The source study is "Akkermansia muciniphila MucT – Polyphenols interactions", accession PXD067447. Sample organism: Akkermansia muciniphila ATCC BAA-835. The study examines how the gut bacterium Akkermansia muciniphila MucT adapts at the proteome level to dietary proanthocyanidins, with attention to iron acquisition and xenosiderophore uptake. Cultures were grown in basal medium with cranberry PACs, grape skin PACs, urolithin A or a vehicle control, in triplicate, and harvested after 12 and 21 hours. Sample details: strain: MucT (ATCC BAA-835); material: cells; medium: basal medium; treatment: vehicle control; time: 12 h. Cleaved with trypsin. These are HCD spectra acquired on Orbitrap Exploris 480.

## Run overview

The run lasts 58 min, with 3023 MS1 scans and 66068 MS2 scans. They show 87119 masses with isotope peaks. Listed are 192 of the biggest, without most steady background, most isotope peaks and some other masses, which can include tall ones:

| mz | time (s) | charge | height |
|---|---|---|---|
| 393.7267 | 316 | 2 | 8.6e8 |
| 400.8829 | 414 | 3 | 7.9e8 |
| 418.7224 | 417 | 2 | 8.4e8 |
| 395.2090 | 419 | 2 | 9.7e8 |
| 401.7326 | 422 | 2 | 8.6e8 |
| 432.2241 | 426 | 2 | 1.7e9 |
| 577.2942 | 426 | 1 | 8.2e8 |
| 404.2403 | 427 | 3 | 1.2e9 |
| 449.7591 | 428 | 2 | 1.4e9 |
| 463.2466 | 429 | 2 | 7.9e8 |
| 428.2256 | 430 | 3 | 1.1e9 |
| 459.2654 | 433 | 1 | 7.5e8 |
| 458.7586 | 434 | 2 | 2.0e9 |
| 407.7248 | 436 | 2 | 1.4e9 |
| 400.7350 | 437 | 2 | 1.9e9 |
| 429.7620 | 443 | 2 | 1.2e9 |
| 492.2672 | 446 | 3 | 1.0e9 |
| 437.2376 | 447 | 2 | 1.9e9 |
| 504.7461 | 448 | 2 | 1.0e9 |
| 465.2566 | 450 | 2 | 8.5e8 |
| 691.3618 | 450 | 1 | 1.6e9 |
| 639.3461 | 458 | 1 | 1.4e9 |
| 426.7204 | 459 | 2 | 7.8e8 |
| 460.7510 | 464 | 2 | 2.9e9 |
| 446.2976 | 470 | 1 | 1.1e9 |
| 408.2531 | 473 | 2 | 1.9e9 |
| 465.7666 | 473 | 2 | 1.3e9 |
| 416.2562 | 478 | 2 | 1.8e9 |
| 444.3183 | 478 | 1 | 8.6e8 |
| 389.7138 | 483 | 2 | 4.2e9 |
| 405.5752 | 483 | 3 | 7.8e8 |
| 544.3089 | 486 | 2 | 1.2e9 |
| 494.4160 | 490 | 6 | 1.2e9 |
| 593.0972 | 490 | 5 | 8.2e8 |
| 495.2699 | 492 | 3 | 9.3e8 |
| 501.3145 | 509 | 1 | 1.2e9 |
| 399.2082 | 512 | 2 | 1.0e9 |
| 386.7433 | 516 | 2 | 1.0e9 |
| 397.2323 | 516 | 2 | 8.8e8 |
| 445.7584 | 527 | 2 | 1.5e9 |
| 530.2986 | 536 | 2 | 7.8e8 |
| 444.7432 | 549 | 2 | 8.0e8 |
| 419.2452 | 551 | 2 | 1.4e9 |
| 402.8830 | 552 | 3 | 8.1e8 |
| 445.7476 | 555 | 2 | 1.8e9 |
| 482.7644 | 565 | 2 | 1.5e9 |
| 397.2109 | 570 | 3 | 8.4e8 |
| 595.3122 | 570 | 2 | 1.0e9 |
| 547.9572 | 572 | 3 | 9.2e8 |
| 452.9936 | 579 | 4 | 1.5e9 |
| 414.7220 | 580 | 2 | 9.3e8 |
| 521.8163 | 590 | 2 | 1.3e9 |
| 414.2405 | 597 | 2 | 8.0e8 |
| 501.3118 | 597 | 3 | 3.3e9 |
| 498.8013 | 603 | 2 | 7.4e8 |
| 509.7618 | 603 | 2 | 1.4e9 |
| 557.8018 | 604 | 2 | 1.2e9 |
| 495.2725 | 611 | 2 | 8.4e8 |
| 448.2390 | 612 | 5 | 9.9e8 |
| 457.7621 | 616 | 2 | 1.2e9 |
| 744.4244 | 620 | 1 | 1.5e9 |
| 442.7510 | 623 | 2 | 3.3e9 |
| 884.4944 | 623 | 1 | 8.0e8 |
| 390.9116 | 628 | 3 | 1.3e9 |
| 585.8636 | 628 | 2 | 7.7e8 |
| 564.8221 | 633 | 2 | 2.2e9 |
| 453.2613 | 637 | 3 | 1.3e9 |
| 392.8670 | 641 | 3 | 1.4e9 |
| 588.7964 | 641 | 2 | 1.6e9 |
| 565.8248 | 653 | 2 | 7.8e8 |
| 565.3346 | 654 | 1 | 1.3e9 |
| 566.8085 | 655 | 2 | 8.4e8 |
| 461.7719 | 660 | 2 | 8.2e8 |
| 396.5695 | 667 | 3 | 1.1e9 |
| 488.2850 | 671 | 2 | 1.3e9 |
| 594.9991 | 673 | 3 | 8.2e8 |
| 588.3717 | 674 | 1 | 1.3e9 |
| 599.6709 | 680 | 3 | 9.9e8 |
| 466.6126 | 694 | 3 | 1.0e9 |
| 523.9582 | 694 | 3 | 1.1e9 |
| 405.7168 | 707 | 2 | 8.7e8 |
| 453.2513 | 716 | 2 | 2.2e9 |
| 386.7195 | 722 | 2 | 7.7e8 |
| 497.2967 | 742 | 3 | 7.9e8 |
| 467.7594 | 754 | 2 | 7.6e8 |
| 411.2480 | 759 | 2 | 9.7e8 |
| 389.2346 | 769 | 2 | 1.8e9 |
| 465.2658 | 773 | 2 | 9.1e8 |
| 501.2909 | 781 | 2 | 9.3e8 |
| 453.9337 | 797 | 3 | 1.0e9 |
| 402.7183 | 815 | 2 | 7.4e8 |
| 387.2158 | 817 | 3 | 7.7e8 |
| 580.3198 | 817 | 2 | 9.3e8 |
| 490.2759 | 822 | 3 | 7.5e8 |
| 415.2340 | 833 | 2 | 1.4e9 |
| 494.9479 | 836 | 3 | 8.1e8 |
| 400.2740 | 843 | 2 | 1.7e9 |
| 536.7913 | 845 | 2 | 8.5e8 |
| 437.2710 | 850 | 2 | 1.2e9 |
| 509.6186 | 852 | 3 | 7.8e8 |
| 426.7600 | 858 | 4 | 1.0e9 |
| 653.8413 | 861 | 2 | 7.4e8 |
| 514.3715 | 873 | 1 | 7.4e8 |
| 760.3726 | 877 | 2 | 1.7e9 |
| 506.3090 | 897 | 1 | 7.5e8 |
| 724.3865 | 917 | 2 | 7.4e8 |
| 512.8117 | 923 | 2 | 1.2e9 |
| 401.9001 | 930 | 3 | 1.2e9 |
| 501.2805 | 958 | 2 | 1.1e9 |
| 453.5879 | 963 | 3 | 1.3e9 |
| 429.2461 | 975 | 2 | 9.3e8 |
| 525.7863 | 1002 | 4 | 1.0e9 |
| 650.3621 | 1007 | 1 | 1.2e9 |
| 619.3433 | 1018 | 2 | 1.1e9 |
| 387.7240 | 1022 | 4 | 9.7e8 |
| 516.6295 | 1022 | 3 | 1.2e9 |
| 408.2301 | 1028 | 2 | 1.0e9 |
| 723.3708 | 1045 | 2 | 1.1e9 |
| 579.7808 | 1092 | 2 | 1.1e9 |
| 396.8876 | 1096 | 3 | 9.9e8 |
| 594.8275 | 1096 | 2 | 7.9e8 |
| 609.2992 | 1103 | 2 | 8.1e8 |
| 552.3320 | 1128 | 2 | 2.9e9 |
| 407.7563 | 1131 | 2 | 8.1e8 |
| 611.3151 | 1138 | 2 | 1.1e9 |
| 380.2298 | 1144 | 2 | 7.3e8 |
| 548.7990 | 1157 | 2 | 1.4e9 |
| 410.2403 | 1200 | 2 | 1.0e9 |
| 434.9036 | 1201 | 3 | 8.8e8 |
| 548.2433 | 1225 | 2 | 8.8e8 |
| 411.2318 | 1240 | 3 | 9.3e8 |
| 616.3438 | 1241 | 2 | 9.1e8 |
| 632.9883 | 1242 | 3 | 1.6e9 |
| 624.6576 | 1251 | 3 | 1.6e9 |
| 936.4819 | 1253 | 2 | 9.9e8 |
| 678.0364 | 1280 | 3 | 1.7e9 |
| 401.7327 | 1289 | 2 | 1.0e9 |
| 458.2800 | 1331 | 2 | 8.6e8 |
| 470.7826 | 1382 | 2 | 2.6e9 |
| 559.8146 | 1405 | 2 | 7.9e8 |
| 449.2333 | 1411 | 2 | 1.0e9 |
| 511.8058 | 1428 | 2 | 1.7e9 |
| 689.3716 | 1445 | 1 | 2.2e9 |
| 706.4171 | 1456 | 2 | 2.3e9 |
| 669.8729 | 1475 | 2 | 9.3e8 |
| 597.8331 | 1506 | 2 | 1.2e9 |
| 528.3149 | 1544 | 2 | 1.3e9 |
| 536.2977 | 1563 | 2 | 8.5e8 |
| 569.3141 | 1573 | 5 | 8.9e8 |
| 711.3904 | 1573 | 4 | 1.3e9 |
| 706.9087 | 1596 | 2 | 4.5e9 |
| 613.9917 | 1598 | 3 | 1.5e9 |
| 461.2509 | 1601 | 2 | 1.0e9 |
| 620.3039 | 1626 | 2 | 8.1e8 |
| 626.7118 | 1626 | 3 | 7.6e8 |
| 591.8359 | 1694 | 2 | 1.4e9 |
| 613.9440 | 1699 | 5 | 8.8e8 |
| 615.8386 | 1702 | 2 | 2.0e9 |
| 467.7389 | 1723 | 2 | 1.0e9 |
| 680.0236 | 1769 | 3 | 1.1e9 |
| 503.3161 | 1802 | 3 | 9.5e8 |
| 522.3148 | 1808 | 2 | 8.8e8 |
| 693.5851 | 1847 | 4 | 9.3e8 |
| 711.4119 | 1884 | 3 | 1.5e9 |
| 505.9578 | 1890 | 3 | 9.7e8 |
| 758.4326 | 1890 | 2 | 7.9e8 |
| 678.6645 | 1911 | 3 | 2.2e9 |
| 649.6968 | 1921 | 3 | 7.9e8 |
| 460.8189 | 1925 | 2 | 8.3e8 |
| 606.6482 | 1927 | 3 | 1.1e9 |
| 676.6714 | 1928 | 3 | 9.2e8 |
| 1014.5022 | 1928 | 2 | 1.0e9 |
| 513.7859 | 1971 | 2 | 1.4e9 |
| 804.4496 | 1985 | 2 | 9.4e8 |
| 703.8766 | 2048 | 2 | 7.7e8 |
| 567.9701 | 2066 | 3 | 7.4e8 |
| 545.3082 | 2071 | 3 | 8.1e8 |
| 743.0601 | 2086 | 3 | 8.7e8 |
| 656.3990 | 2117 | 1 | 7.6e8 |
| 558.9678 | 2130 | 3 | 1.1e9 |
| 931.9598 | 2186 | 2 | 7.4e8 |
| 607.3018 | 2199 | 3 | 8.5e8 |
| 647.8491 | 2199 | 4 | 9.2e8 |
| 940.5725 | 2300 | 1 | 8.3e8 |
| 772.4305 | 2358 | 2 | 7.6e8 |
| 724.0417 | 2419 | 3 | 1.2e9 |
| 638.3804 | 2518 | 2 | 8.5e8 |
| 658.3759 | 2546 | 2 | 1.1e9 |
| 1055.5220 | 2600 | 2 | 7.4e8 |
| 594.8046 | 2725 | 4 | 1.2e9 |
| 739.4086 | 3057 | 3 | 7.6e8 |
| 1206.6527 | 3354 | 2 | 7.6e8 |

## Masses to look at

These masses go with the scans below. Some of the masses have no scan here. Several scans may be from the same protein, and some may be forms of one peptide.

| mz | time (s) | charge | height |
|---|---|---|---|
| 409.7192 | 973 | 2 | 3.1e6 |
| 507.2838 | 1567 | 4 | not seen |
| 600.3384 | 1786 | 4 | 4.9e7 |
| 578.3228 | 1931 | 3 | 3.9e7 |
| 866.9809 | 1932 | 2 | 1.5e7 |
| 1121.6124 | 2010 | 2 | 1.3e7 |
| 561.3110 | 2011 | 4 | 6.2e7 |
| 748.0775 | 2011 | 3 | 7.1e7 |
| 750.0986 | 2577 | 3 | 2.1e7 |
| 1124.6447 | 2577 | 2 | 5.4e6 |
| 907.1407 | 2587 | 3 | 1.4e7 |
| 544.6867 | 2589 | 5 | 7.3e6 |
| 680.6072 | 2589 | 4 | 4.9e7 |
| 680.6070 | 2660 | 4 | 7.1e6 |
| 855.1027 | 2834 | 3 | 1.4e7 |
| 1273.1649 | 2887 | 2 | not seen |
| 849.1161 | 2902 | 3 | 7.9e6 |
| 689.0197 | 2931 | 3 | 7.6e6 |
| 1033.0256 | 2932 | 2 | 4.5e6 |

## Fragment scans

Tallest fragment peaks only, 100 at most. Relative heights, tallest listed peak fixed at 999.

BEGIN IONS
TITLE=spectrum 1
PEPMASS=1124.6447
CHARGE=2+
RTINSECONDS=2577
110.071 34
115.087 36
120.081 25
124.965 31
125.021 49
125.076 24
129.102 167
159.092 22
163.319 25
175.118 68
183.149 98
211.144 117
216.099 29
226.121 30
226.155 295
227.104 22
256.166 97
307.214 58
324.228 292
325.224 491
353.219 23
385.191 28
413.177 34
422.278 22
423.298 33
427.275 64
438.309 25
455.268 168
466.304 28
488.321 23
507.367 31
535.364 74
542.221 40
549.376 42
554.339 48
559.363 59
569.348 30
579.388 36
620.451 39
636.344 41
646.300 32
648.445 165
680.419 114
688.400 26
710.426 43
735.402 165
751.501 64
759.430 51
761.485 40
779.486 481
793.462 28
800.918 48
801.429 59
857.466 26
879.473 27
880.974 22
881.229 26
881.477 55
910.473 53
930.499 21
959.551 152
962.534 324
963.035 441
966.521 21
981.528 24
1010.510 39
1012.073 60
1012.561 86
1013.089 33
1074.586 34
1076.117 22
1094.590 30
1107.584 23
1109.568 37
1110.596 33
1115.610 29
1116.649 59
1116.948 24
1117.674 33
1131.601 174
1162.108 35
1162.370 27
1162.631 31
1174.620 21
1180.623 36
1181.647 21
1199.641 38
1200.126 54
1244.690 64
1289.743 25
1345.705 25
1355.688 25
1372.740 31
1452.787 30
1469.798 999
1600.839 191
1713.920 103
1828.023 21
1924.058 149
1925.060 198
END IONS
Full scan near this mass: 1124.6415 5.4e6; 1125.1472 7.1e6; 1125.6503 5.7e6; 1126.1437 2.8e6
ID: PKVPILMPQLGDSIAEATVLR
Certainty: 99%
Identified fragments: y1+ 175.118, internal PI-CO 183.149, internal PI 211.144, internal PQ 226.121, b2+ 226.155, b3-H2O+ 307.214, internal PIL 324.228, b3+ 325.224, b4+ 422.278, internal VPIL 423.298, internal KVPI 438.309, internal PILM 455.268, y4+ 488.321, a5+ 507.367, b5+ 535.364, y5+ 559.363, a6+ 620.451, b6+ 648.445, y6+ 688.400, y14++ 735.402, y7+ 759.430, b7-H2O+ 761.485, b7+ 779.486, y15++ 800.918, y16++ 857.466, y9+ 959.551, y18++ 962.534, y18++ 13C 963.035, y19++ 1012.073, y10+ 1074.586, y20++ 1076.117, b10+ 1117.674, y11+ 1131.601, y12+ 1244.690, b12+ 1289.743, y13+ 1372.740, y14-NH3+ 1452.787, y14+ 1469.798, y15+ 1600.839, y16+ 1713.920, y18+ 1924.058, y18+ 13C 1925.060

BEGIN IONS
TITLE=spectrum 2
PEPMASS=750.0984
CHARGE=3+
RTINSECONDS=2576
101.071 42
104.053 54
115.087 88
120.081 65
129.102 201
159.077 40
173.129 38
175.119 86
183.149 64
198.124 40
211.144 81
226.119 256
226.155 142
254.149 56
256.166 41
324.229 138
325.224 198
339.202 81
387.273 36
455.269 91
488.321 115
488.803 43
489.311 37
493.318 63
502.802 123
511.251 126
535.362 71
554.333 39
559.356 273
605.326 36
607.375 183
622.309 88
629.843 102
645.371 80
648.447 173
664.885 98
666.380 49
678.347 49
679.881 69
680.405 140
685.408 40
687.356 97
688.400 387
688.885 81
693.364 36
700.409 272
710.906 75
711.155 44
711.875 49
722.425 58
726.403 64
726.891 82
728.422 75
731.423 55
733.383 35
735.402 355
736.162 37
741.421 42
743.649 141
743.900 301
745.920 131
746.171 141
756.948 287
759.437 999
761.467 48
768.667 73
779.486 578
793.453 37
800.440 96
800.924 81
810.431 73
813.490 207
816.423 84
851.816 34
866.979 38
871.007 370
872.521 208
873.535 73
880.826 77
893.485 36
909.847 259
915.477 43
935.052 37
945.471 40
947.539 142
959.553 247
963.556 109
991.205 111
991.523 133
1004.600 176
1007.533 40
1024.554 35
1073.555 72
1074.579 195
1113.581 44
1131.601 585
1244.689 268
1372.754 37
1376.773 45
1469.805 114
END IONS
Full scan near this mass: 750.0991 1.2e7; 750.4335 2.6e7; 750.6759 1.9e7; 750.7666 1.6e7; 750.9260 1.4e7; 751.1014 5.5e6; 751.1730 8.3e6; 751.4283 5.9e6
Same neutral mass as scan 1, in a different charge state and at about the same time. Shared peaks include that scan's y9+, y10+, y11+, y12+, y13+, y14+, y14++ and y15++.
ID: PKVPILMPQLGDSIAEATVLR
Certainty: 99%
Identified fragments: imm(Q) 101.071, imm(M) 104.053, y1+ 175.119, internal PI-CO 183.149, internal PQ-CO 198.124, internal PI 211.144, internal PQ 226.119, b2+ 226.155, internal PIL 324.229, b3+ 325.224, internal PQL 339.202, y3+ 387.273, internal PILM 455.269, y4+ 488.321, b9++ 502.802, internal PQLGD 511.251, b5+ 535.362, y5+ 559.356, b12++ 645.371, b6+ 648.447, b13-H2O++ 679.881, y6+ 688.400, b13++ 688.885, y14-H2O++ 726.403, y14-NH3++ 726.891, y14++ 735.402, y7-H2O+ 741.421, y7+ 759.437, b7+ 779.486, y15++ 800.924, y8+ 872.521, y9+ 959.553, b9+ 1004.600, y10+ 1074.579, y11-H2O+ 1113.581, y11+ 1131.601, y12+ 1244.689, y13+ 1372.754, b13+ 1376.773, y14+ 1469.805

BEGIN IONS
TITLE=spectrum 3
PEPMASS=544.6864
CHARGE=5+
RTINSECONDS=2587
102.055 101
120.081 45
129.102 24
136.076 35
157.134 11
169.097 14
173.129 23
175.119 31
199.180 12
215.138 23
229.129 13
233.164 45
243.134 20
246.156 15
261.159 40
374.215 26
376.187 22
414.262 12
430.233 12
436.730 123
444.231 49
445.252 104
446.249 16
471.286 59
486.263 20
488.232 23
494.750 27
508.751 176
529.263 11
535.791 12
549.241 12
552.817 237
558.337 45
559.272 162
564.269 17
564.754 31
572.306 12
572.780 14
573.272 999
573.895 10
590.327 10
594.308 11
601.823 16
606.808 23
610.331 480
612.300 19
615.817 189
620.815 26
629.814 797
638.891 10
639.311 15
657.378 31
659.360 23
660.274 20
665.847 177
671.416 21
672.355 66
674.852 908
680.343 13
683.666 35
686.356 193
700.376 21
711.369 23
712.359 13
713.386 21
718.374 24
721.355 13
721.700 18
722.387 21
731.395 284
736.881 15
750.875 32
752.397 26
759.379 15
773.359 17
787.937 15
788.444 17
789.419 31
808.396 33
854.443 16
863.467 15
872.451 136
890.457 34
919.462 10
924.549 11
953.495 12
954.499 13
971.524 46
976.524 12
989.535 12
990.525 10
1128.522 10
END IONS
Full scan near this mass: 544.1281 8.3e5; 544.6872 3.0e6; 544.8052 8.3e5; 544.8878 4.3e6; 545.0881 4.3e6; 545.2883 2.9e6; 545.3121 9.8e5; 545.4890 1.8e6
ID: RVNERTMEELLEDYNRLIAQAR
Certainty: 99%
Identified fragments: imm(E) 102.055, b2-NH3++ 120.081, imm(Y) 136.076, y1+ 175.119, internal EL-CO 215.138, y2-NH3+ 229.129, internal EL 243.134, y2+ 246.156, y3+ 374.215, y7++ 414.262, b7++ 444.231, y4+ 445.252, y8++ 471.286, b8++ 508.751, internal DYNR 549.241, y9++ 552.817, y5+ 558.337, b9-H2O++ 564.269, b9-NH3++ 564.754, b9++ 573.272, y10-NH3++ 601.823, y10++ 610.331, b10++ 629.814, y11-H2O++ 665.847, y6+ 671.416, y11++ 674.852, b16+++ 683.666, b11++ 686.356, b17+++ 721.355, y12-H2O++ 722.387, y12++ 731.395, b12++ 750.875, y13++ 787.937, y13++ 13C 788.444, b13++ 808.396

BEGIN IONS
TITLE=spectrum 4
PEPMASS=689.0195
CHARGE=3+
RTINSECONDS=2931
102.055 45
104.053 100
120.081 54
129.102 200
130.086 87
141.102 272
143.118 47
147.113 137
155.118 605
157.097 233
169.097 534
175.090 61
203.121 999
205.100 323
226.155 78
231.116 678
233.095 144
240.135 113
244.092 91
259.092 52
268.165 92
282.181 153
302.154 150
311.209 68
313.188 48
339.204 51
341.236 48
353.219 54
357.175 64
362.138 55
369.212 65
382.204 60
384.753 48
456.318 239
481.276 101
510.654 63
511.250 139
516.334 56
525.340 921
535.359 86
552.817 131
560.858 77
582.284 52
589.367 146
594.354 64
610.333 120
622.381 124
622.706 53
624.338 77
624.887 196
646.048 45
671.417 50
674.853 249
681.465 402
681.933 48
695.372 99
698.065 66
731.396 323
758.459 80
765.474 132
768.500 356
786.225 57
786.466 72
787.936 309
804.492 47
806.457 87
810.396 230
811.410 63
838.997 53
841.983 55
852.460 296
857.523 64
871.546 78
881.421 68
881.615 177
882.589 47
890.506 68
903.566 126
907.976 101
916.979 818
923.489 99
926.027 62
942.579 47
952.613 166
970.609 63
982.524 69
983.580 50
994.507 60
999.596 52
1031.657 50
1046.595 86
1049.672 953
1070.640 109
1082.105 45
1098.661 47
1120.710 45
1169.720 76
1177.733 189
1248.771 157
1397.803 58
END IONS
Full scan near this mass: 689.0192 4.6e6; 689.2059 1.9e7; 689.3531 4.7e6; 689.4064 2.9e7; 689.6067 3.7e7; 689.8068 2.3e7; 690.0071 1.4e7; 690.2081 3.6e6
Relative to scan 3, the neutral mass is about 654.36 Da lighter. The peaks in common include that scan's y6+, y9++, y10++, y11++, y12++ and y13++.
ID: TMEELLEDYNRLIAQAR
Certainty: 99%
Identified fragments: imm(E) 102.055, imm(M) 104.053, a2+ 205.100, b2+ 233.095, b3+ 362.138, y9++ 552.817, y10++ 610.333, y6+ 671.417, y11++ 674.853, y12++ 731.396, y13++ 787.936, y14++ 852.460, y15-H2O++ 907.976, y15++ 916.979
Another precursor seems to contribute: VMAPAVNELADIVSKKVFPAIAGAPALSPKPLVK/5 at m/z 689.20, with y1+ 147.113, b2+ 231.116, b3+ 302.154, y4+ 456.318, y6+ 681.465, y7+ 768.500, y9+ 952.613, y10+ 1049.672, y11+ 1120.710, y12+ 1177.733, y13+ 1248.771

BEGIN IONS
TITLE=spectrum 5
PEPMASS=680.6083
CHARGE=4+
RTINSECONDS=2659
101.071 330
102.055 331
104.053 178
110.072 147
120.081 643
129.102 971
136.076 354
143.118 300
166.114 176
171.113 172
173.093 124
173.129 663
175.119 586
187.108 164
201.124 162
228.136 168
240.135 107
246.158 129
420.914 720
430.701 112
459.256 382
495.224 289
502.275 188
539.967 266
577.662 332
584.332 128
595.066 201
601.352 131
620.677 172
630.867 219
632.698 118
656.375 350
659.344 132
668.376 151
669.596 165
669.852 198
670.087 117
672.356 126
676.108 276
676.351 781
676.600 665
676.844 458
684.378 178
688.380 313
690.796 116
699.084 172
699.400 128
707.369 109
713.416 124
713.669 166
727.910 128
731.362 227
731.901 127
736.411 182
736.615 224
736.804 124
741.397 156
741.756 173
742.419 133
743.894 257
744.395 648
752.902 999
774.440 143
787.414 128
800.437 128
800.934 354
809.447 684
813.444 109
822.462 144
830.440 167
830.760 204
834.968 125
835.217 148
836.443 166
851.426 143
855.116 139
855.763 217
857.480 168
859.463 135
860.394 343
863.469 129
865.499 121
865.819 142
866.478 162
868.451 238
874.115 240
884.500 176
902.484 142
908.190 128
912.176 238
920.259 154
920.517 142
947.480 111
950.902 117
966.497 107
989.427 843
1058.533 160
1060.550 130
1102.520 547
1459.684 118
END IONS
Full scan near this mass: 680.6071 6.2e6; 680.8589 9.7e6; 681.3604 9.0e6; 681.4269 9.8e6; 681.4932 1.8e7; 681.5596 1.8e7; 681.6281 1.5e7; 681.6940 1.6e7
ID: VNERTMEELLEDYNRLIAQARR
Certainty: 99%
Identified fragments: imm(Q) 101.071, imm(E) 102.055, imm(M) 104.053, imm(Y) 136.076, y2++ 166.114, y1+ 175.119, y5+++ 201.124, y10+++ 420.914, b7++ 430.701, y11+++ 459.256, b8++ 495.224, y12+++ 502.275, y13+++ 539.967, y14+++ 577.662, y5-NH3+ 584.332, y19++++ 595.066, y5+ 601.352, y15+++ 620.677, y10++ 630.867, parent-H2O++++ 676.108, parent-NH3++++ 676.351, parent-NH3++++ 13C 676.600, parent-NH3++++ 13C2 676.844, y11++ 688.380, y17+++ 707.369, y12-H2O++ 743.894, y12-NH3++ 744.395, y12++ 752.902, y13-H2O++ 800.437, y13-NH3++ 800.934, y13++ 809.447, y14-NH3++ 857.480, b7+ 860.394, y21+++ 874.115, b8+ 989.427, y17++ 1060.550, b9+ 1102.520, b12+ 1459.684

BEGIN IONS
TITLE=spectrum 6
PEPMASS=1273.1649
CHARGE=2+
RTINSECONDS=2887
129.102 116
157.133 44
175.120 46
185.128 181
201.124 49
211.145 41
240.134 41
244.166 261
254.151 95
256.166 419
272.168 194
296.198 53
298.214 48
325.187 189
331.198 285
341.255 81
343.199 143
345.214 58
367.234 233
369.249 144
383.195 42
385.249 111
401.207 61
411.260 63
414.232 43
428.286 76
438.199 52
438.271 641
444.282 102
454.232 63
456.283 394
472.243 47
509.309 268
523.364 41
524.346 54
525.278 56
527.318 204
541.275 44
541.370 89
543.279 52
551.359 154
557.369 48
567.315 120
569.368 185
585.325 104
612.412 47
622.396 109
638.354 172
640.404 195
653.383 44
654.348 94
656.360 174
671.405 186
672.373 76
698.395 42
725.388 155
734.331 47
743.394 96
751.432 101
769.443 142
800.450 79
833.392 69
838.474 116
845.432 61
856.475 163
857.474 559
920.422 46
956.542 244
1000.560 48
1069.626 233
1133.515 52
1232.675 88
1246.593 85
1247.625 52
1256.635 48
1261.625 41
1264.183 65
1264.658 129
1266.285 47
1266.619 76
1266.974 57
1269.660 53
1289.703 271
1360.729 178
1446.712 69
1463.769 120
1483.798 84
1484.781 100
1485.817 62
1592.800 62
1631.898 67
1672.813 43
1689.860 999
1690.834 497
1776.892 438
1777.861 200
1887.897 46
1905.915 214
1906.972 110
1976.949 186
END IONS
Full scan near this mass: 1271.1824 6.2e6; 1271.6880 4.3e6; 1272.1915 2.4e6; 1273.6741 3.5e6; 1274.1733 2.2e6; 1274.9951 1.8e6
ID: ALALSLAESPECAGYLVGENILSPK
Certainty: 99%
Identified fragments: y1-H2O+ 129.102, a2+ 157.133, b2+ 185.128, internal LS 201.124, y2+ 244.166, b3+ 256.166, internal LAL 298.214, y3+ 331.198, a4+ 341.255, b4+ 369.249, internal SLAE 401.207, internal ILSP 411.260, a5+ 428.286, b5-H2O+ 438.271, y4+ 444.282, b5+ 456.283, a6+ 541.370, b6-H2O+ 551.359, y5+ 557.369, b6+ 569.368, a7+ 612.412, b7-H2O+ 622.396, b7+ 640.404, y6+ 671.405, y13-NH3++ 672.373, b8-H2O+ 751.432, b8+ 769.443, y7+ 800.450, b9-H2O+ 838.474, y16++ 845.432, b9+ 856.475, y8+ 857.474, y9+ 956.542, y10+ 1069.626, y11+ 1232.675, b13+ 1256.635, parent-H2O++ 1264.183, parent-NH3++ 1264.658, y12+ 1289.703, y13+ 1360.729, y14-NH3+ 1446.712, y14+ 1463.769, y15+ 1592.800, y16-NH3+ 1672.813, y16+ 1689.860, y17+ 1776.892, y18-H2O+ 1887.897, y18+ 1905.915, y19+ 1976.949

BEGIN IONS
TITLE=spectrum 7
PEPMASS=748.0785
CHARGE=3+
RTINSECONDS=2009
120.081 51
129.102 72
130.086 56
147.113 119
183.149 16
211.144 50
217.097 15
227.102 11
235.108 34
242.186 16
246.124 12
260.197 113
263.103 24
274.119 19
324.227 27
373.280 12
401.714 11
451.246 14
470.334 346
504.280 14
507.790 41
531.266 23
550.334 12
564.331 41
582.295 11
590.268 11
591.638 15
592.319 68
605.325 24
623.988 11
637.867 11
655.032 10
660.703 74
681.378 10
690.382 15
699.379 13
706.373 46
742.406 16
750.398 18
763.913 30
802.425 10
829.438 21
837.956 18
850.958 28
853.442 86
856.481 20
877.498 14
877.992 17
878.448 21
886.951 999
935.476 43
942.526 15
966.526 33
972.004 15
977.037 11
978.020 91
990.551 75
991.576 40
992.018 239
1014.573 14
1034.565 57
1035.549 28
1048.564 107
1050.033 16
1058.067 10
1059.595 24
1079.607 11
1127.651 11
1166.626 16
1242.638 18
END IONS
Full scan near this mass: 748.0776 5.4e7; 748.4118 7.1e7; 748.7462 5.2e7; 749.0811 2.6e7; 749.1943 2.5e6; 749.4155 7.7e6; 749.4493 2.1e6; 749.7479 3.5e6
ID: SWTRPLASAGRPVFMDPLIK
Certainty: 99%
Identified fragments: imm(F) 120.081, y1-H2O+ 129.102, y1-NH3+ 130.086, y1+ 147.113, internal PL-CO 183.149, internal PL 211.144, y2-H2O+ 242.186, a2+ 246.124, y2+ 260.197, b2+ 274.119, internal PLI 324.227, y3+ 373.280, y4+ 470.334, b4+ 531.266, internal PVFMD 590.268, b11++ 592.319, b13-H2O++ 681.378, b13++ 690.382, y6-NH3+ 699.379, parent-NH3+++ 742.406, b14++ 763.913, b15++ 829.438, y16++ 856.481, b16++ 886.951, b17++ 935.476, b18++ 992.018, b19++ 1048.564, y9+ 1059.595

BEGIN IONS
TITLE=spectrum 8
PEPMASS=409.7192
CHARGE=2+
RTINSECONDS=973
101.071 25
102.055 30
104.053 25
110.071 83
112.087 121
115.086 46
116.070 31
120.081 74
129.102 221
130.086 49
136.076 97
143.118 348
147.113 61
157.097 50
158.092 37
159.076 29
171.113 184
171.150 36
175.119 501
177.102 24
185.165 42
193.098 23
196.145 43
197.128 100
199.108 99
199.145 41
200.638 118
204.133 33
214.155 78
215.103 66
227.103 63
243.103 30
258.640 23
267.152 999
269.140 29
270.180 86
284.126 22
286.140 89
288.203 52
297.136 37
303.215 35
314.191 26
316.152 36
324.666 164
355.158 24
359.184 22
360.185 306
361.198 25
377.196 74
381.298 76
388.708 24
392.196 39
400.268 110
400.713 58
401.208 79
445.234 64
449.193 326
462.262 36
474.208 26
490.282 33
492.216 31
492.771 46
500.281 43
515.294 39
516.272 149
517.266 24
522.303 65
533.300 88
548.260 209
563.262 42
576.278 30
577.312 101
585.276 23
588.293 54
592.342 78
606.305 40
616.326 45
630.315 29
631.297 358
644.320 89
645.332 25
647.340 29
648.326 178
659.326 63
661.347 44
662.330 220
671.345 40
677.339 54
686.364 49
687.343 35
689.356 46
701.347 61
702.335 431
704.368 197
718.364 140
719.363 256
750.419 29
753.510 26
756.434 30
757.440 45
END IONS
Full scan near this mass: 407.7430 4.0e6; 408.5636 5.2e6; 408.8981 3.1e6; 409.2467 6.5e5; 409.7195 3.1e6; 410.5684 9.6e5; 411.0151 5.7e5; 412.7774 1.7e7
ID: VADAMRR
Certainty: 95%
Identified fragments: imm(M) 104.053, imm(R-NH3) 112.087, a2+ 143.118, y1-NH3+ 158.092, b2+ 171.113, y1+ 175.119, y4-NH3++ 258.640, y4++ 267.152, b3+ 286.140, y2-NH3+ 314.191, y5-NH3++ 316.152, y5++ 324.666, internal AMR 359.184, y6++ 360.185, parent-H2O++ 400.713, parent-NH3++ 401.208, y3-NH3+ 445.234, y3+ 462.262, y4-NH3+ 516.272, y4+ 533.300, a6+ 616.326, y5-H2O+ 630.315, y5-NH3+ 631.297, b6+ 644.320, y5+ 648.326, y6-H2O+ 701.347, y6-NH3+ 702.335, y6+ 719.363

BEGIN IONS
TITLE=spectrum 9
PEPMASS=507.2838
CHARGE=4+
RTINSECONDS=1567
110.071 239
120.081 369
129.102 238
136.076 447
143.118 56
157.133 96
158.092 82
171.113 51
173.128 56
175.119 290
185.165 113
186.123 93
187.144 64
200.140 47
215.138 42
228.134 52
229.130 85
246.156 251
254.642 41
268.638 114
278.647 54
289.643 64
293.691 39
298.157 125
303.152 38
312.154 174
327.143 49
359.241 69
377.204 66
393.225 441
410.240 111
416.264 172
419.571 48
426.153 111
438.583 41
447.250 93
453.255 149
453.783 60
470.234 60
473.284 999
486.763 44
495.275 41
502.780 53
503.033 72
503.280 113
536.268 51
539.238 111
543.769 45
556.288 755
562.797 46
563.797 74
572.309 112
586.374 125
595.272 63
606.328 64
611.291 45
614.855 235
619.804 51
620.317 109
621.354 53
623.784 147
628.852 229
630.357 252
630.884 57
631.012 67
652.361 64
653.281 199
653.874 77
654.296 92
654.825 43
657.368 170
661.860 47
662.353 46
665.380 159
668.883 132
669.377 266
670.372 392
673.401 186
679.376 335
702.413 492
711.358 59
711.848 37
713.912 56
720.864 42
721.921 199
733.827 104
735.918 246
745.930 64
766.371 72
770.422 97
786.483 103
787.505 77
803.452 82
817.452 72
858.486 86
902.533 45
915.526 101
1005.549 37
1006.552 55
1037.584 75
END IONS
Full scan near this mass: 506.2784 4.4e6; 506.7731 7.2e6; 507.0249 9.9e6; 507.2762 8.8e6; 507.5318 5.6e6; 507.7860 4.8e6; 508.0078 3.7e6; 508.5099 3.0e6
ID: HRQNSPLRPGITLYFAR
Certainty: 99%
Identified fragments: imm(H) 110.071, imm(F) 120.081, imm(Y) 136.076, internal GI-CO 143.118, y1-NH3+ 158.092, internal GI 171.113, y1+ 175.119, internal IT-CO 187.144, internal IT 215.138, y2-NH3+ 229.130, y2+ 246.156, b4++ 268.638, y4++ 278.647, b5-H2O++ 303.152, b5++ 312.154, y6-NH3++ 377.204, y3+ 393.225, b11+++ 419.571, b12+++ 453.255, b8-NH3++ 486.763, b8++ 495.275, parent-H2O++++ 502.780, parent-H2O++++ 13C 503.033, parent-H2O++++ 13C2 503.280, b4+ 536.268, y4+ 556.288, b10-NH3++ 563.797, b10++ 572.309, b11++ 628.852, y16+++ 630.357, y5+ 669.377, b12-H2O++ 670.372, b12++ 679.376, y12++ 702.413, b13++ 735.918, y13++ 745.930, y6+ 770.422, b14++ 817.452, y9+ 1037.584

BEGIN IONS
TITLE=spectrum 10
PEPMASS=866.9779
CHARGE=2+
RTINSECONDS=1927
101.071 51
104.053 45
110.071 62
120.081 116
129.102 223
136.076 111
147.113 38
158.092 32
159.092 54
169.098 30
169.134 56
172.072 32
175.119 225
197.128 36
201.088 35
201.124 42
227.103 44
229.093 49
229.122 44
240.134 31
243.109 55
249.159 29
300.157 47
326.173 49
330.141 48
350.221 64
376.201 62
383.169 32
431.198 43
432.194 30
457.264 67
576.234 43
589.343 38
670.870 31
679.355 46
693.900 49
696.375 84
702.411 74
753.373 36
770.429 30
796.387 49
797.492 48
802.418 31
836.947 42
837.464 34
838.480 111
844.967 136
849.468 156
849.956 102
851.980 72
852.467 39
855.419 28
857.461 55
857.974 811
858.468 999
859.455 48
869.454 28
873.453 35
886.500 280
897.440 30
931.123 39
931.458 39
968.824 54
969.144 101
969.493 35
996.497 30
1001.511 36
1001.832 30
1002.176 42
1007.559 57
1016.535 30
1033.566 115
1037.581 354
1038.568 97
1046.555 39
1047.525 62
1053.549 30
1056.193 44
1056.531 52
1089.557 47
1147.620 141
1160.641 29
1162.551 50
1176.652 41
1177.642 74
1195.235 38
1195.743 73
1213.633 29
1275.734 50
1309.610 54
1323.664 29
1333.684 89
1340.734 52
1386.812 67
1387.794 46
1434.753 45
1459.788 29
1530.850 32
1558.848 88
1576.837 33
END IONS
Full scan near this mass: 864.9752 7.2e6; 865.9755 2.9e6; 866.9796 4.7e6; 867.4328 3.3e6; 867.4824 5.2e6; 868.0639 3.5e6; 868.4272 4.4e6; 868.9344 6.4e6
Compared with scan 9, this peptide measures about 293.16 Da lighter. Shared peaks include that scan's y1+, y6+, y9+ and y12++. Moved by the same mass, divided by the ion's charge: that scan's b4+ to 243.109 (b2+ here), b13++ to 589.343 (b11++ here), b14++ to 670.870 (b12++ here).
ID: QNSPLRPGITLYFAR
Certainty: 99%
Identified fragments: a1+ 101.071, imm(F) 120.081, imm(Y) 136.076, y1-NH3+ 158.092, y1+ 175.119, b2+ 243.109, b3+ 330.141, y3-NH3+ 376.201, b11++ 589.343, b12++ 670.870, b6-NH3+ 679.355, y12-NH3++ 693.900, b6+ 696.375, y12++ 702.411, y6+ 770.429, parent-H2O++ 857.974, parent-NH3++ 858.468, y9+ 1037.581, b11-NH3+ 1160.641, y10-NH3+ 1176.652, b12+ 1340.734, a14+ 1530.850, b14+ 1558.848
Another precursor seems to contribute: NGGATWNFPNGTTGLVK/2 at m/z 867.44, with y1+ 147.113, b2+ 172.072, b3+ 229.093, y9+ 886.500, y10+ 1033.566, y12+ 1333.684

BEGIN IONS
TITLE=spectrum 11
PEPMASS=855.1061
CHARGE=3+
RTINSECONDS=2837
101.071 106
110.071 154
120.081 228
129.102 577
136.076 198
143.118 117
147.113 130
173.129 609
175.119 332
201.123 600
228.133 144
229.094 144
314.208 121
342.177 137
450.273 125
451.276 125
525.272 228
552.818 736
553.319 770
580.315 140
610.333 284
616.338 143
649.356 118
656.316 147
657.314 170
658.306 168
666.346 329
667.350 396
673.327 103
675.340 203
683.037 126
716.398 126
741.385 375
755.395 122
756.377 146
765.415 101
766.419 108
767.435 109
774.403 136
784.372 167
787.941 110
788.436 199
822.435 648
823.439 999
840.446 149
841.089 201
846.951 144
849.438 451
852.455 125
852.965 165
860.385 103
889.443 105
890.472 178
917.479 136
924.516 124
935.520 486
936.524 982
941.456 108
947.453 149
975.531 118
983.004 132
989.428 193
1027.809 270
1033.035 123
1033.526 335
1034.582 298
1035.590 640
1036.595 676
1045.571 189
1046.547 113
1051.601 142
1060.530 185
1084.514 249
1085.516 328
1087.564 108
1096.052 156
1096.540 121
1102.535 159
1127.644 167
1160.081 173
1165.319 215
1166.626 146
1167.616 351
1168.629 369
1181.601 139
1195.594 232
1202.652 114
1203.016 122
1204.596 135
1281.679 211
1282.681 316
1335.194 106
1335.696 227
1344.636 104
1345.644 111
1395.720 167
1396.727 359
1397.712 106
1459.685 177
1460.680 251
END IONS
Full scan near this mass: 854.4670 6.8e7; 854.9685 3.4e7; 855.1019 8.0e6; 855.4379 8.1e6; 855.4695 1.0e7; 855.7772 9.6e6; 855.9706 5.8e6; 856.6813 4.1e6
Compared with scan 3, this peptide measures about 156.10 Da lighter. Shared peaks include scan 3's y1+, y9++, y10++ and y13++.
ID: VNERTMEELLEDYNRLIAQAR
Certainty: 90%
Identified fragments: imm(Q) 101.071, imm(Y) 136.076, y1+ 175.119, y9++ 552.818, y9++ 13C 553.319, y10++ 610.333, y11-NH3++ 666.346, y13++ 787.941, y13++ 13C 788.436, parent-NH3+++ 849.438, y14++ 852.455, b7+ 860.385, b8+ 989.428, y17++ 1033.035, b9-H2O+ 1084.514, b9-H2O+ 13C 1085.516, b9+ 1102.535, b11+ 1344.636, b11+ 13C 1345.644, b12+ 1459.685, b12+ 13C 1460.680
Another precursor seems to contribute: SLLNNMVIGVSEGFVK/2 at m/z 853.97, with y1+ 147.113, b2+ 201.123, b3+ 314.208, y4+ 450.273, y7+ 765.415, y8+ 822.435, y9+ 935.520, y10+ 1034.582

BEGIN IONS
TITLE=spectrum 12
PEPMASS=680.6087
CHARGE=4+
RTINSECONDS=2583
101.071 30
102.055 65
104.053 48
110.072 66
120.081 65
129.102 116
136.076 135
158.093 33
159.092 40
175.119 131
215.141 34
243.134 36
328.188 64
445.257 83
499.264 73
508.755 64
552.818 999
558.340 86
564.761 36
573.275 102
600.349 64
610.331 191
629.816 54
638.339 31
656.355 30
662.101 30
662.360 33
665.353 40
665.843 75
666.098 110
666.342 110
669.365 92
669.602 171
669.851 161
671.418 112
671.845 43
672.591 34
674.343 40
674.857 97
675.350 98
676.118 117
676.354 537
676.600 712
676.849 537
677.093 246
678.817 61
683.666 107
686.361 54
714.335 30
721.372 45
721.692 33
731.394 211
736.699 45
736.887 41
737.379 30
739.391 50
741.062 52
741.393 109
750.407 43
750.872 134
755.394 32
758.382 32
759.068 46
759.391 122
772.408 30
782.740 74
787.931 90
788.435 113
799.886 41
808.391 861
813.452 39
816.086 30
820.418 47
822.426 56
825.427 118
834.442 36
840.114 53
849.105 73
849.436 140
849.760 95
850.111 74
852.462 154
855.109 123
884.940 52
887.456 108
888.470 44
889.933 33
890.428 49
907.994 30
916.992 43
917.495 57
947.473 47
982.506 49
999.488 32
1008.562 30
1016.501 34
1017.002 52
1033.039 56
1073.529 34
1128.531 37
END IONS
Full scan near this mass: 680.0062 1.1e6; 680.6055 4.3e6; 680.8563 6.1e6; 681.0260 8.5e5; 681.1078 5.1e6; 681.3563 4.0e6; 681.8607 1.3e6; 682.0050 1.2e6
The same neutral mass as scan 3, in a different charge state and at about the same time. Shared peaks include that scan's y4+, y5+, y6+, y9++, y10++, y11++, y12++ and y13++.
ID: RVNERTMEELLEDYNRLIAQAR
Certainty: 99%
Identified fragments: imm(Q) 101.071, imm(E) 102.055, imm(M) 104.053, b2-NH3++ 120.081, imm(Y) 136.076, y1-NH3+ 158.093, y1+ 175.119, internal EL-CO 215.141, internal EL 243.134, b5++ 328.188, y4+ 445.257, b4+ 499.264, b8++ 508.755, y9++ 552.818, y5+ 558.340, b9-NH3++ 564.761, b9++ 573.275, y10++ 610.331, b10++ 629.816, b5-NH3+ 638.339, y11-H2O++ 665.843, y11-NH3++ 666.342, y6+ 671.418, y11++ 674.857, parent-H2O++++ 676.118, parent-NH3++++ 676.354, parent-NH3++++ 13C 676.600, parent-NH3++++ 13C2 676.849, b16+++ 683.666, b11++ 686.361, b17+++ 721.372, y12++ 731.394, b6-NH3+ 739.391, y18+++ 741.062, y18+++ 13C 741.393, b12++ 750.872, b18+++ 759.068, b19+++ 782.740, y13++ 787.931, y13++ 13C 788.435, b13-NH3++ 799.886, b13++ 808.391, b20+++ 825.427, b21+++ 849.105, b21+++ 13C 849.436, y14++ 852.462, y21+++ 855.109, b7+ 887.456, b14++ 889.933, b14++ 13C 890.428, y15-H2O++ 907.994, y15++ 916.992, y15++ 13C 917.495, y16++ 982.506, b8-NH3+ 999.488, b8+ 1016.501, y17++ 1033.039, b9-NH3+ 1128.531

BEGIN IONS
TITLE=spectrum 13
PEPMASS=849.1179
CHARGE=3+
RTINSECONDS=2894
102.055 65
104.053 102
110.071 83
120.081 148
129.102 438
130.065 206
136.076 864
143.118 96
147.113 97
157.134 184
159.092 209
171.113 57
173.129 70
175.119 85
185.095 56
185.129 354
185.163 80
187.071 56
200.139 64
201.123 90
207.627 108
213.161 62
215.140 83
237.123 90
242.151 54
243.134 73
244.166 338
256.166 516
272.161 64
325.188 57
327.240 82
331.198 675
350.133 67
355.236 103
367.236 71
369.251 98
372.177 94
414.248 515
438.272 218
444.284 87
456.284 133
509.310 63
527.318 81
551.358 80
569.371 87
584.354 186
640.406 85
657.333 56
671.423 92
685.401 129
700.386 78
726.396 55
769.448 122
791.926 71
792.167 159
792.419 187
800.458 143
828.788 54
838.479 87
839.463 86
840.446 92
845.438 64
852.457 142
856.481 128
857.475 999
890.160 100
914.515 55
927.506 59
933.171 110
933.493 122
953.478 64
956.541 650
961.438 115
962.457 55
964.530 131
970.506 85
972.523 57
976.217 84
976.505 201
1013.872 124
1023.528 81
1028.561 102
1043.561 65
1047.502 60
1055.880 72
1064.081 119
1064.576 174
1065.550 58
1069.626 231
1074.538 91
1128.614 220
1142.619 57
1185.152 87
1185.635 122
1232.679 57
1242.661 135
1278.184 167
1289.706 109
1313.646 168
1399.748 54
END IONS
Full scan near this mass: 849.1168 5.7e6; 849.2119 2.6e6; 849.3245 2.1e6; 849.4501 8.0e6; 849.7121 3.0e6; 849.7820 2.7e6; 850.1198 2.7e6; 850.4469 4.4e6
Same neutral mass as scan 6, in a different charge state and at about the same time. Shared peaks include scan 6's y4+, y7+, y8+, y9+, y10+, y11+, y12+ and y16++.
ID: ALALSLAESPECAGYLVGENILSPK
Certainty: 99%
Identified fragments: imm(E) 102.055, y1-H2O+ 129.102, imm(Y) 136.076, y1+ 147.113, a2+ 157.134, internal LS-CO 173.129, b2+ 185.129, internal GE 187.071, internal LS 201.123, internal LV 213.161, y2+ 244.166, b3+ 256.166, internal ALS 272.161, y3+ 331.198, b4+ 369.251, b5-H2O+ 438.272, y4+ 444.284, b5+ 456.284, b6-H2O+ 551.358, b6+ 569.371, b7+ 640.406, b8+ 769.448, y7+ 800.458, b9-H2O+ 838.479, y8-H2O+ 839.463, y8-NH3+ 840.446, y16++ 845.438, b9+ 856.481, y8+ 857.475, y18++ 953.478, y9+ 956.541, b11-H2O+ 1064.576, y10+ 1069.626, y11+ 1232.679, y12+ 1289.706, b14+ 1313.646

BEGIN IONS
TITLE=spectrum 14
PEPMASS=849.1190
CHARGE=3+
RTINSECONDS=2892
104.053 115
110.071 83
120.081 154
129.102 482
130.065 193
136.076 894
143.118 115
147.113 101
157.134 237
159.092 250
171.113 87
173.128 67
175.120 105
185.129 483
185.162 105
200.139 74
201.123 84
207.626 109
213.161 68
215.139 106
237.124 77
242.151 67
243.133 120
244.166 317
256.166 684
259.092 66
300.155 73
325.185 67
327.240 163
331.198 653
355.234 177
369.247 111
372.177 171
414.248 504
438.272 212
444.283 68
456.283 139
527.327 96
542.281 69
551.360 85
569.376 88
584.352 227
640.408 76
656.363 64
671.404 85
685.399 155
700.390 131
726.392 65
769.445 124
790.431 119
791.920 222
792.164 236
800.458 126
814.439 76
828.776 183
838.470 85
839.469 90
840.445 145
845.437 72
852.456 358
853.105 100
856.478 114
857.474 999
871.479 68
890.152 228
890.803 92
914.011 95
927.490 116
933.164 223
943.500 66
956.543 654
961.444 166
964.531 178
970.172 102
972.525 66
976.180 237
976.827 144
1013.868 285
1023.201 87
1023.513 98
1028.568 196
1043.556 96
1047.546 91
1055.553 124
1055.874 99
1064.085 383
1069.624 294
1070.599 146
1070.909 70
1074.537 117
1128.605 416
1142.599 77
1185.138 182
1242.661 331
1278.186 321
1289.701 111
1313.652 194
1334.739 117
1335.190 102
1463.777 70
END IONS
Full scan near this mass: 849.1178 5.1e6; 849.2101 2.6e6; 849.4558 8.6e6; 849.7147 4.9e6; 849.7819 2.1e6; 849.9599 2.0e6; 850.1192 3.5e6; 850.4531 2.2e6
The same precursor as scan 13 and at about the same time. Recurring here: that scan's y3+, y4+, y7+, y8+, y9+, y10+, y12+ and y16++.
ID: ALALSLAESPECAGYLVGENILSPK
Certainty: 90%
Identified fragments: y1-H2O+ 129.102, imm(Y) 136.076, y1+ 147.113, a2+ 157.134, internal LS-CO 173.128, b2+ 185.129, internal LS 201.123, internal LV 213.161, y2+ 244.166, b3+ 256.166, y3+ 331.198, b4+ 369.247, b5-H2O+ 438.272, y4+ 444.283, b5+ 456.283, b6-H2O+ 551.360, b7+ 640.408, y6+ 671.404, b8+ 769.445, y7+ 800.458, b9-H2O+ 838.470, y8-H2O+ 839.469, y8-NH3+ 840.445, y16++ 845.437, b9+ 856.478, y8+ 857.474, y9+ 956.543, y10+ 1069.624, y12+ 1289.701, b14+ 1313.652, y14+ 1463.777

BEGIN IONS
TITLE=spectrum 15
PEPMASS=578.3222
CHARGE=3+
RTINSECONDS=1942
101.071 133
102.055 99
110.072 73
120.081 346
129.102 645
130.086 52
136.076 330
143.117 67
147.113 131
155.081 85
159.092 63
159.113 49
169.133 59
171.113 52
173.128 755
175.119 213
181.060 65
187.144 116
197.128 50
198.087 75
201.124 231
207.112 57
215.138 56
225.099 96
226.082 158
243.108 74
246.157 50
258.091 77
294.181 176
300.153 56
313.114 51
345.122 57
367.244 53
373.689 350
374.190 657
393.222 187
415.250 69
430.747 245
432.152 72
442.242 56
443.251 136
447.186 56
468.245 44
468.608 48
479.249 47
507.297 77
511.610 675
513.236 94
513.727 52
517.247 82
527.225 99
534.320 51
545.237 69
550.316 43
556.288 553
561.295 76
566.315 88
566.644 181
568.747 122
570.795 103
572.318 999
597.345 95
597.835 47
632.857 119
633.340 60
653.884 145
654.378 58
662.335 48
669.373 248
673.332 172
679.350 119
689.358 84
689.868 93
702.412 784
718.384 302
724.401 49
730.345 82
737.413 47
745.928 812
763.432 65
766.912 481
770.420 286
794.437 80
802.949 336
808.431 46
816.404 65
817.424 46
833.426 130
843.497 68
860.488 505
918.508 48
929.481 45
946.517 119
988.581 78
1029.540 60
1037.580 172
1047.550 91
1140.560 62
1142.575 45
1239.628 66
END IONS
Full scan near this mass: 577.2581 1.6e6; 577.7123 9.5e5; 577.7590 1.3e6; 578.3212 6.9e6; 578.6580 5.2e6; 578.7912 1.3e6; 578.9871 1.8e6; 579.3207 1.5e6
Same neutral mass as scan 10, in a different charge state and at about the same time. Recurring here: scan 10's b2+, y1+, y6+, y9+ and y12++.
ID: QNSPLRPGITLYFAR
Certainty: 99%
Identified fragments: a1+ 101.071, imm(F) 120.081, imm(Y) 136.076, internal GI-CO 143.117, internal PG 155.081, internal GI 171.113, y1+ 175.119, internal IT-CO 187.144, internal IT-H2O 197.128, internal IT 215.138, b2-H2O+ 225.099, b2-NH3+ 226.082, b2+ 243.108, y2+ 246.157, b3-NH3+ 313.114, internal PLR 367.244, y3+ 393.222, y12+++ 468.608, y4+ 556.288, parent-H2O+++ 572.318, y10++ 597.345, y11++ 653.884, y5+ 669.373, b6-NH3+ 679.350, y12++ 702.412, y13-NH3++ 737.413, y13++ 745.928, y6+ 770.420, y14-NH3++ 794.437, y14++ 802.949, b8-NH3+ 833.426, b9-NH3+ 946.517, y9+ 1037.580, b10-NH3+ 1047.550
Another precursor seems to contribute: SLPGCSSLKPGELAVFK/3 at m/z 578.32, with y1+ 147.113, b2+ 201.124, y2+ 294.181, b6+ 545.237, y7+ 763.432, y8+ 860.488, y9+ 988.581

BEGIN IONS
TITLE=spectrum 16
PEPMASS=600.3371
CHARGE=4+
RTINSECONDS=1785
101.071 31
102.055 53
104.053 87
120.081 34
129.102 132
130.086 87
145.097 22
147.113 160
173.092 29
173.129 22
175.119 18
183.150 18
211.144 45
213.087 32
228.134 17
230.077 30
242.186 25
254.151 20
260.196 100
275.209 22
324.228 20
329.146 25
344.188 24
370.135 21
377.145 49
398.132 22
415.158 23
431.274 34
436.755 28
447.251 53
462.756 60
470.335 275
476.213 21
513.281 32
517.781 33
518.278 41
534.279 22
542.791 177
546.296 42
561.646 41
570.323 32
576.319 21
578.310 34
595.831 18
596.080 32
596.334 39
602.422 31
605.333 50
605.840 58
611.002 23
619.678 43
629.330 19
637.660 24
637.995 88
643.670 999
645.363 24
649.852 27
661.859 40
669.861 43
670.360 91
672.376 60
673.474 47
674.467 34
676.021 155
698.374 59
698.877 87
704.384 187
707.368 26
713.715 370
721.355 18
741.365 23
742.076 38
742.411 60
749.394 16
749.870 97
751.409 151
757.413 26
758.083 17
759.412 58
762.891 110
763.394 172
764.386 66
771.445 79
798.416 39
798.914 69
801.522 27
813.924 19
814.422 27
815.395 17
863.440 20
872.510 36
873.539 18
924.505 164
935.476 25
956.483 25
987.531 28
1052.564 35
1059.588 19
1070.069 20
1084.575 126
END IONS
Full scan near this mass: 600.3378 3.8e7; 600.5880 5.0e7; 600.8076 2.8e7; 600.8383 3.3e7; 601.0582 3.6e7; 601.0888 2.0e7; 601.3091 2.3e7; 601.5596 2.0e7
Compared with scan 7, the neutral mass is about 156.11 Da heavier. Shared peaks include scan 7's y1+, y2+, y4+ and y9+. Moved by the same mass, divided by the ion's charge: scan 7's b18++ to 1070.069 (b19++ here).
ID: RSWTRPLASAGRPVFMDPLIK
Certainty: 99%
Identified fragments: imm(M) 104.053, imm(F) 120.081, y1-H2O+ 129.102, y1-NH3+ 130.086, y1+ 147.113, internal PL-CO 183.150, internal PL 211.144, internal DP 213.087, y2-H2O+ 242.186, y2+ 260.196, internal PLI 324.228, b5++ 344.188, b12+++ 447.251, y4+ 470.335, b15+++ 561.646, parent-H2O++++ 595.831, parent-NH3++++ 596.080, parent-NH3++++ 13C 596.334, b16+++ 605.333, b17+++ 643.670, b12-NH3++ 661.859, y12++ 672.376, b18+++ 676.021, b19+++ 713.715, y14-H2O++ 742.411, y14++ 751.409, b17-NH3++ 956.483, y9+ 1059.588, b19++ 1070.069
Another precursor seems to contribute: MKIALDVMGGDNAPDINVDGAKR/4 at m/z 600.81, with y1+ 175.119, y4+ 431.274, y5+ 546.296, y7+ 759.412, b7+ 771.445, y10+ 1084.575

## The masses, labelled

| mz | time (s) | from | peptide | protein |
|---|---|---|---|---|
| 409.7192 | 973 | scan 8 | VADAMRR | Dihydrolipoamide acetyltransferase component of pyruvate dehydrogenase complex (B2UQI3) |
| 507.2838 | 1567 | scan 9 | HRQNSPLRPGITLYFAR | Dihydrolipoamide acetyltransferase component of pyruvate dehydrogenase complex (B2UQI3) |
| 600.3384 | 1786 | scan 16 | RSWTRPLASAGRPVFMDPLIK | Dihydrolipoamide acetyltransferase component of pyruvate dehydrogenase complex (B2UQI3) |
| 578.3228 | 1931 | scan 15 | QNSPLRPGITLYFAR | Dihydrolipoamide acetyltransferase component of pyruvate dehydrogenase complex (B2UQI3) |
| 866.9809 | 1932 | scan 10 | QNSPLRPGITLYFAR | Dihydrolipoamide acetyltransferase component of pyruvate dehydrogenase complex (B2UQI3) |
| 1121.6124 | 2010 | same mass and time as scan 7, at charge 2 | SWTRPLASAGRPVFMDPLIK | Dihydrolipoamide acetyltransferase component of pyruvate dehydrogenase complex (B2UQI3) |
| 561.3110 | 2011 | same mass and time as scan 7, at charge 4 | SWTRPLASAGRPVFMDPLIK | Dihydrolipoamide acetyltransferase component of pyruvate dehydrogenase complex (B2UQI3) |
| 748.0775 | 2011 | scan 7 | SWTRPLASAGRPVFMDPLIK | Dihydrolipoamide acetyltransferase component of pyruvate dehydrogenase complex (B2UQI3) |
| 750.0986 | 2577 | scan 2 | PKVPILMPQLGDSIAEATVLR | Dihydrolipoamide acetyltransferase component of pyruvate dehydrogenase complex (B2UQI3) |
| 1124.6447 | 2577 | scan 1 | PKVPILMPQLGDSIAEATVLR | Dihydrolipoamide acetyltransferase component of pyruvate dehydrogenase complex (B2UQI3) |
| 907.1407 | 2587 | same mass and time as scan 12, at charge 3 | RVNERTMEELLEDYNRLIAQAR | Dihydrolipoamide acetyltransferase component of pyruvate dehydrogenase complex (B2UQI3) |
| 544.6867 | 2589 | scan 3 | RVNERTMEELLEDYNRLIAQAR | Dihydrolipoamide acetyltransferase component of pyruvate dehydrogenase complex (B2UQI3) |
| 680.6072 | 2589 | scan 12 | RVNERTMEELLEDYNRLIAQAR | Dihydrolipoamide acetyltransferase component of pyruvate dehydrogenase complex (B2UQI3) |
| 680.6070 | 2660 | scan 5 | VNERTMEELLEDYNRLIAQARR | Dihydrolipoamide acetyltransferase component of pyruvate dehydrogenase complex (B2UQI3) |
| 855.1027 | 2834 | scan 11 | VNERTMEELLEDYNRLIAQAR | Dihydrolipoamide acetyltransferase component of pyruvate dehydrogenase complex (B2UQI3) |
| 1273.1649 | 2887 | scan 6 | ALALSLAESPECAGYLVGENILSPK | Dihydrolipoamide acetyltransferase component of pyruvate dehydrogenase complex (B2UQI3) |
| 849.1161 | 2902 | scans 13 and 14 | ALALSLAESPECAGYLVGENILSPK | Dihydrolipoamide acetyltransferase component of pyruvate dehydrogenase complex (B2UQI3) |
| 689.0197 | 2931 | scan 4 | TMEELLEDYNRLIAQAR | Dihydrolipoamide acetyltransferase component of pyruvate dehydrogenase complex (B2UQI3) |
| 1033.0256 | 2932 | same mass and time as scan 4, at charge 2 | TMEELLEDYNRLIAQAR | Dihydrolipoamide acetyltransferase component of pyruvate dehydrogenase complex (B2UQI3) |

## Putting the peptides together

- Scans 1, 2, 3, 4, 5, 6, 7, 8, 9, 10, 11, 12, 13, 14, 15 and 16: 11 peptides of Dihydrolipoamide acetyltransferase component of pyruvate dehydrogenase complex (Amuc_0885, B2UQI3). These scans cover residues 2-22, 218-286 and 307-329 of its 424 residues.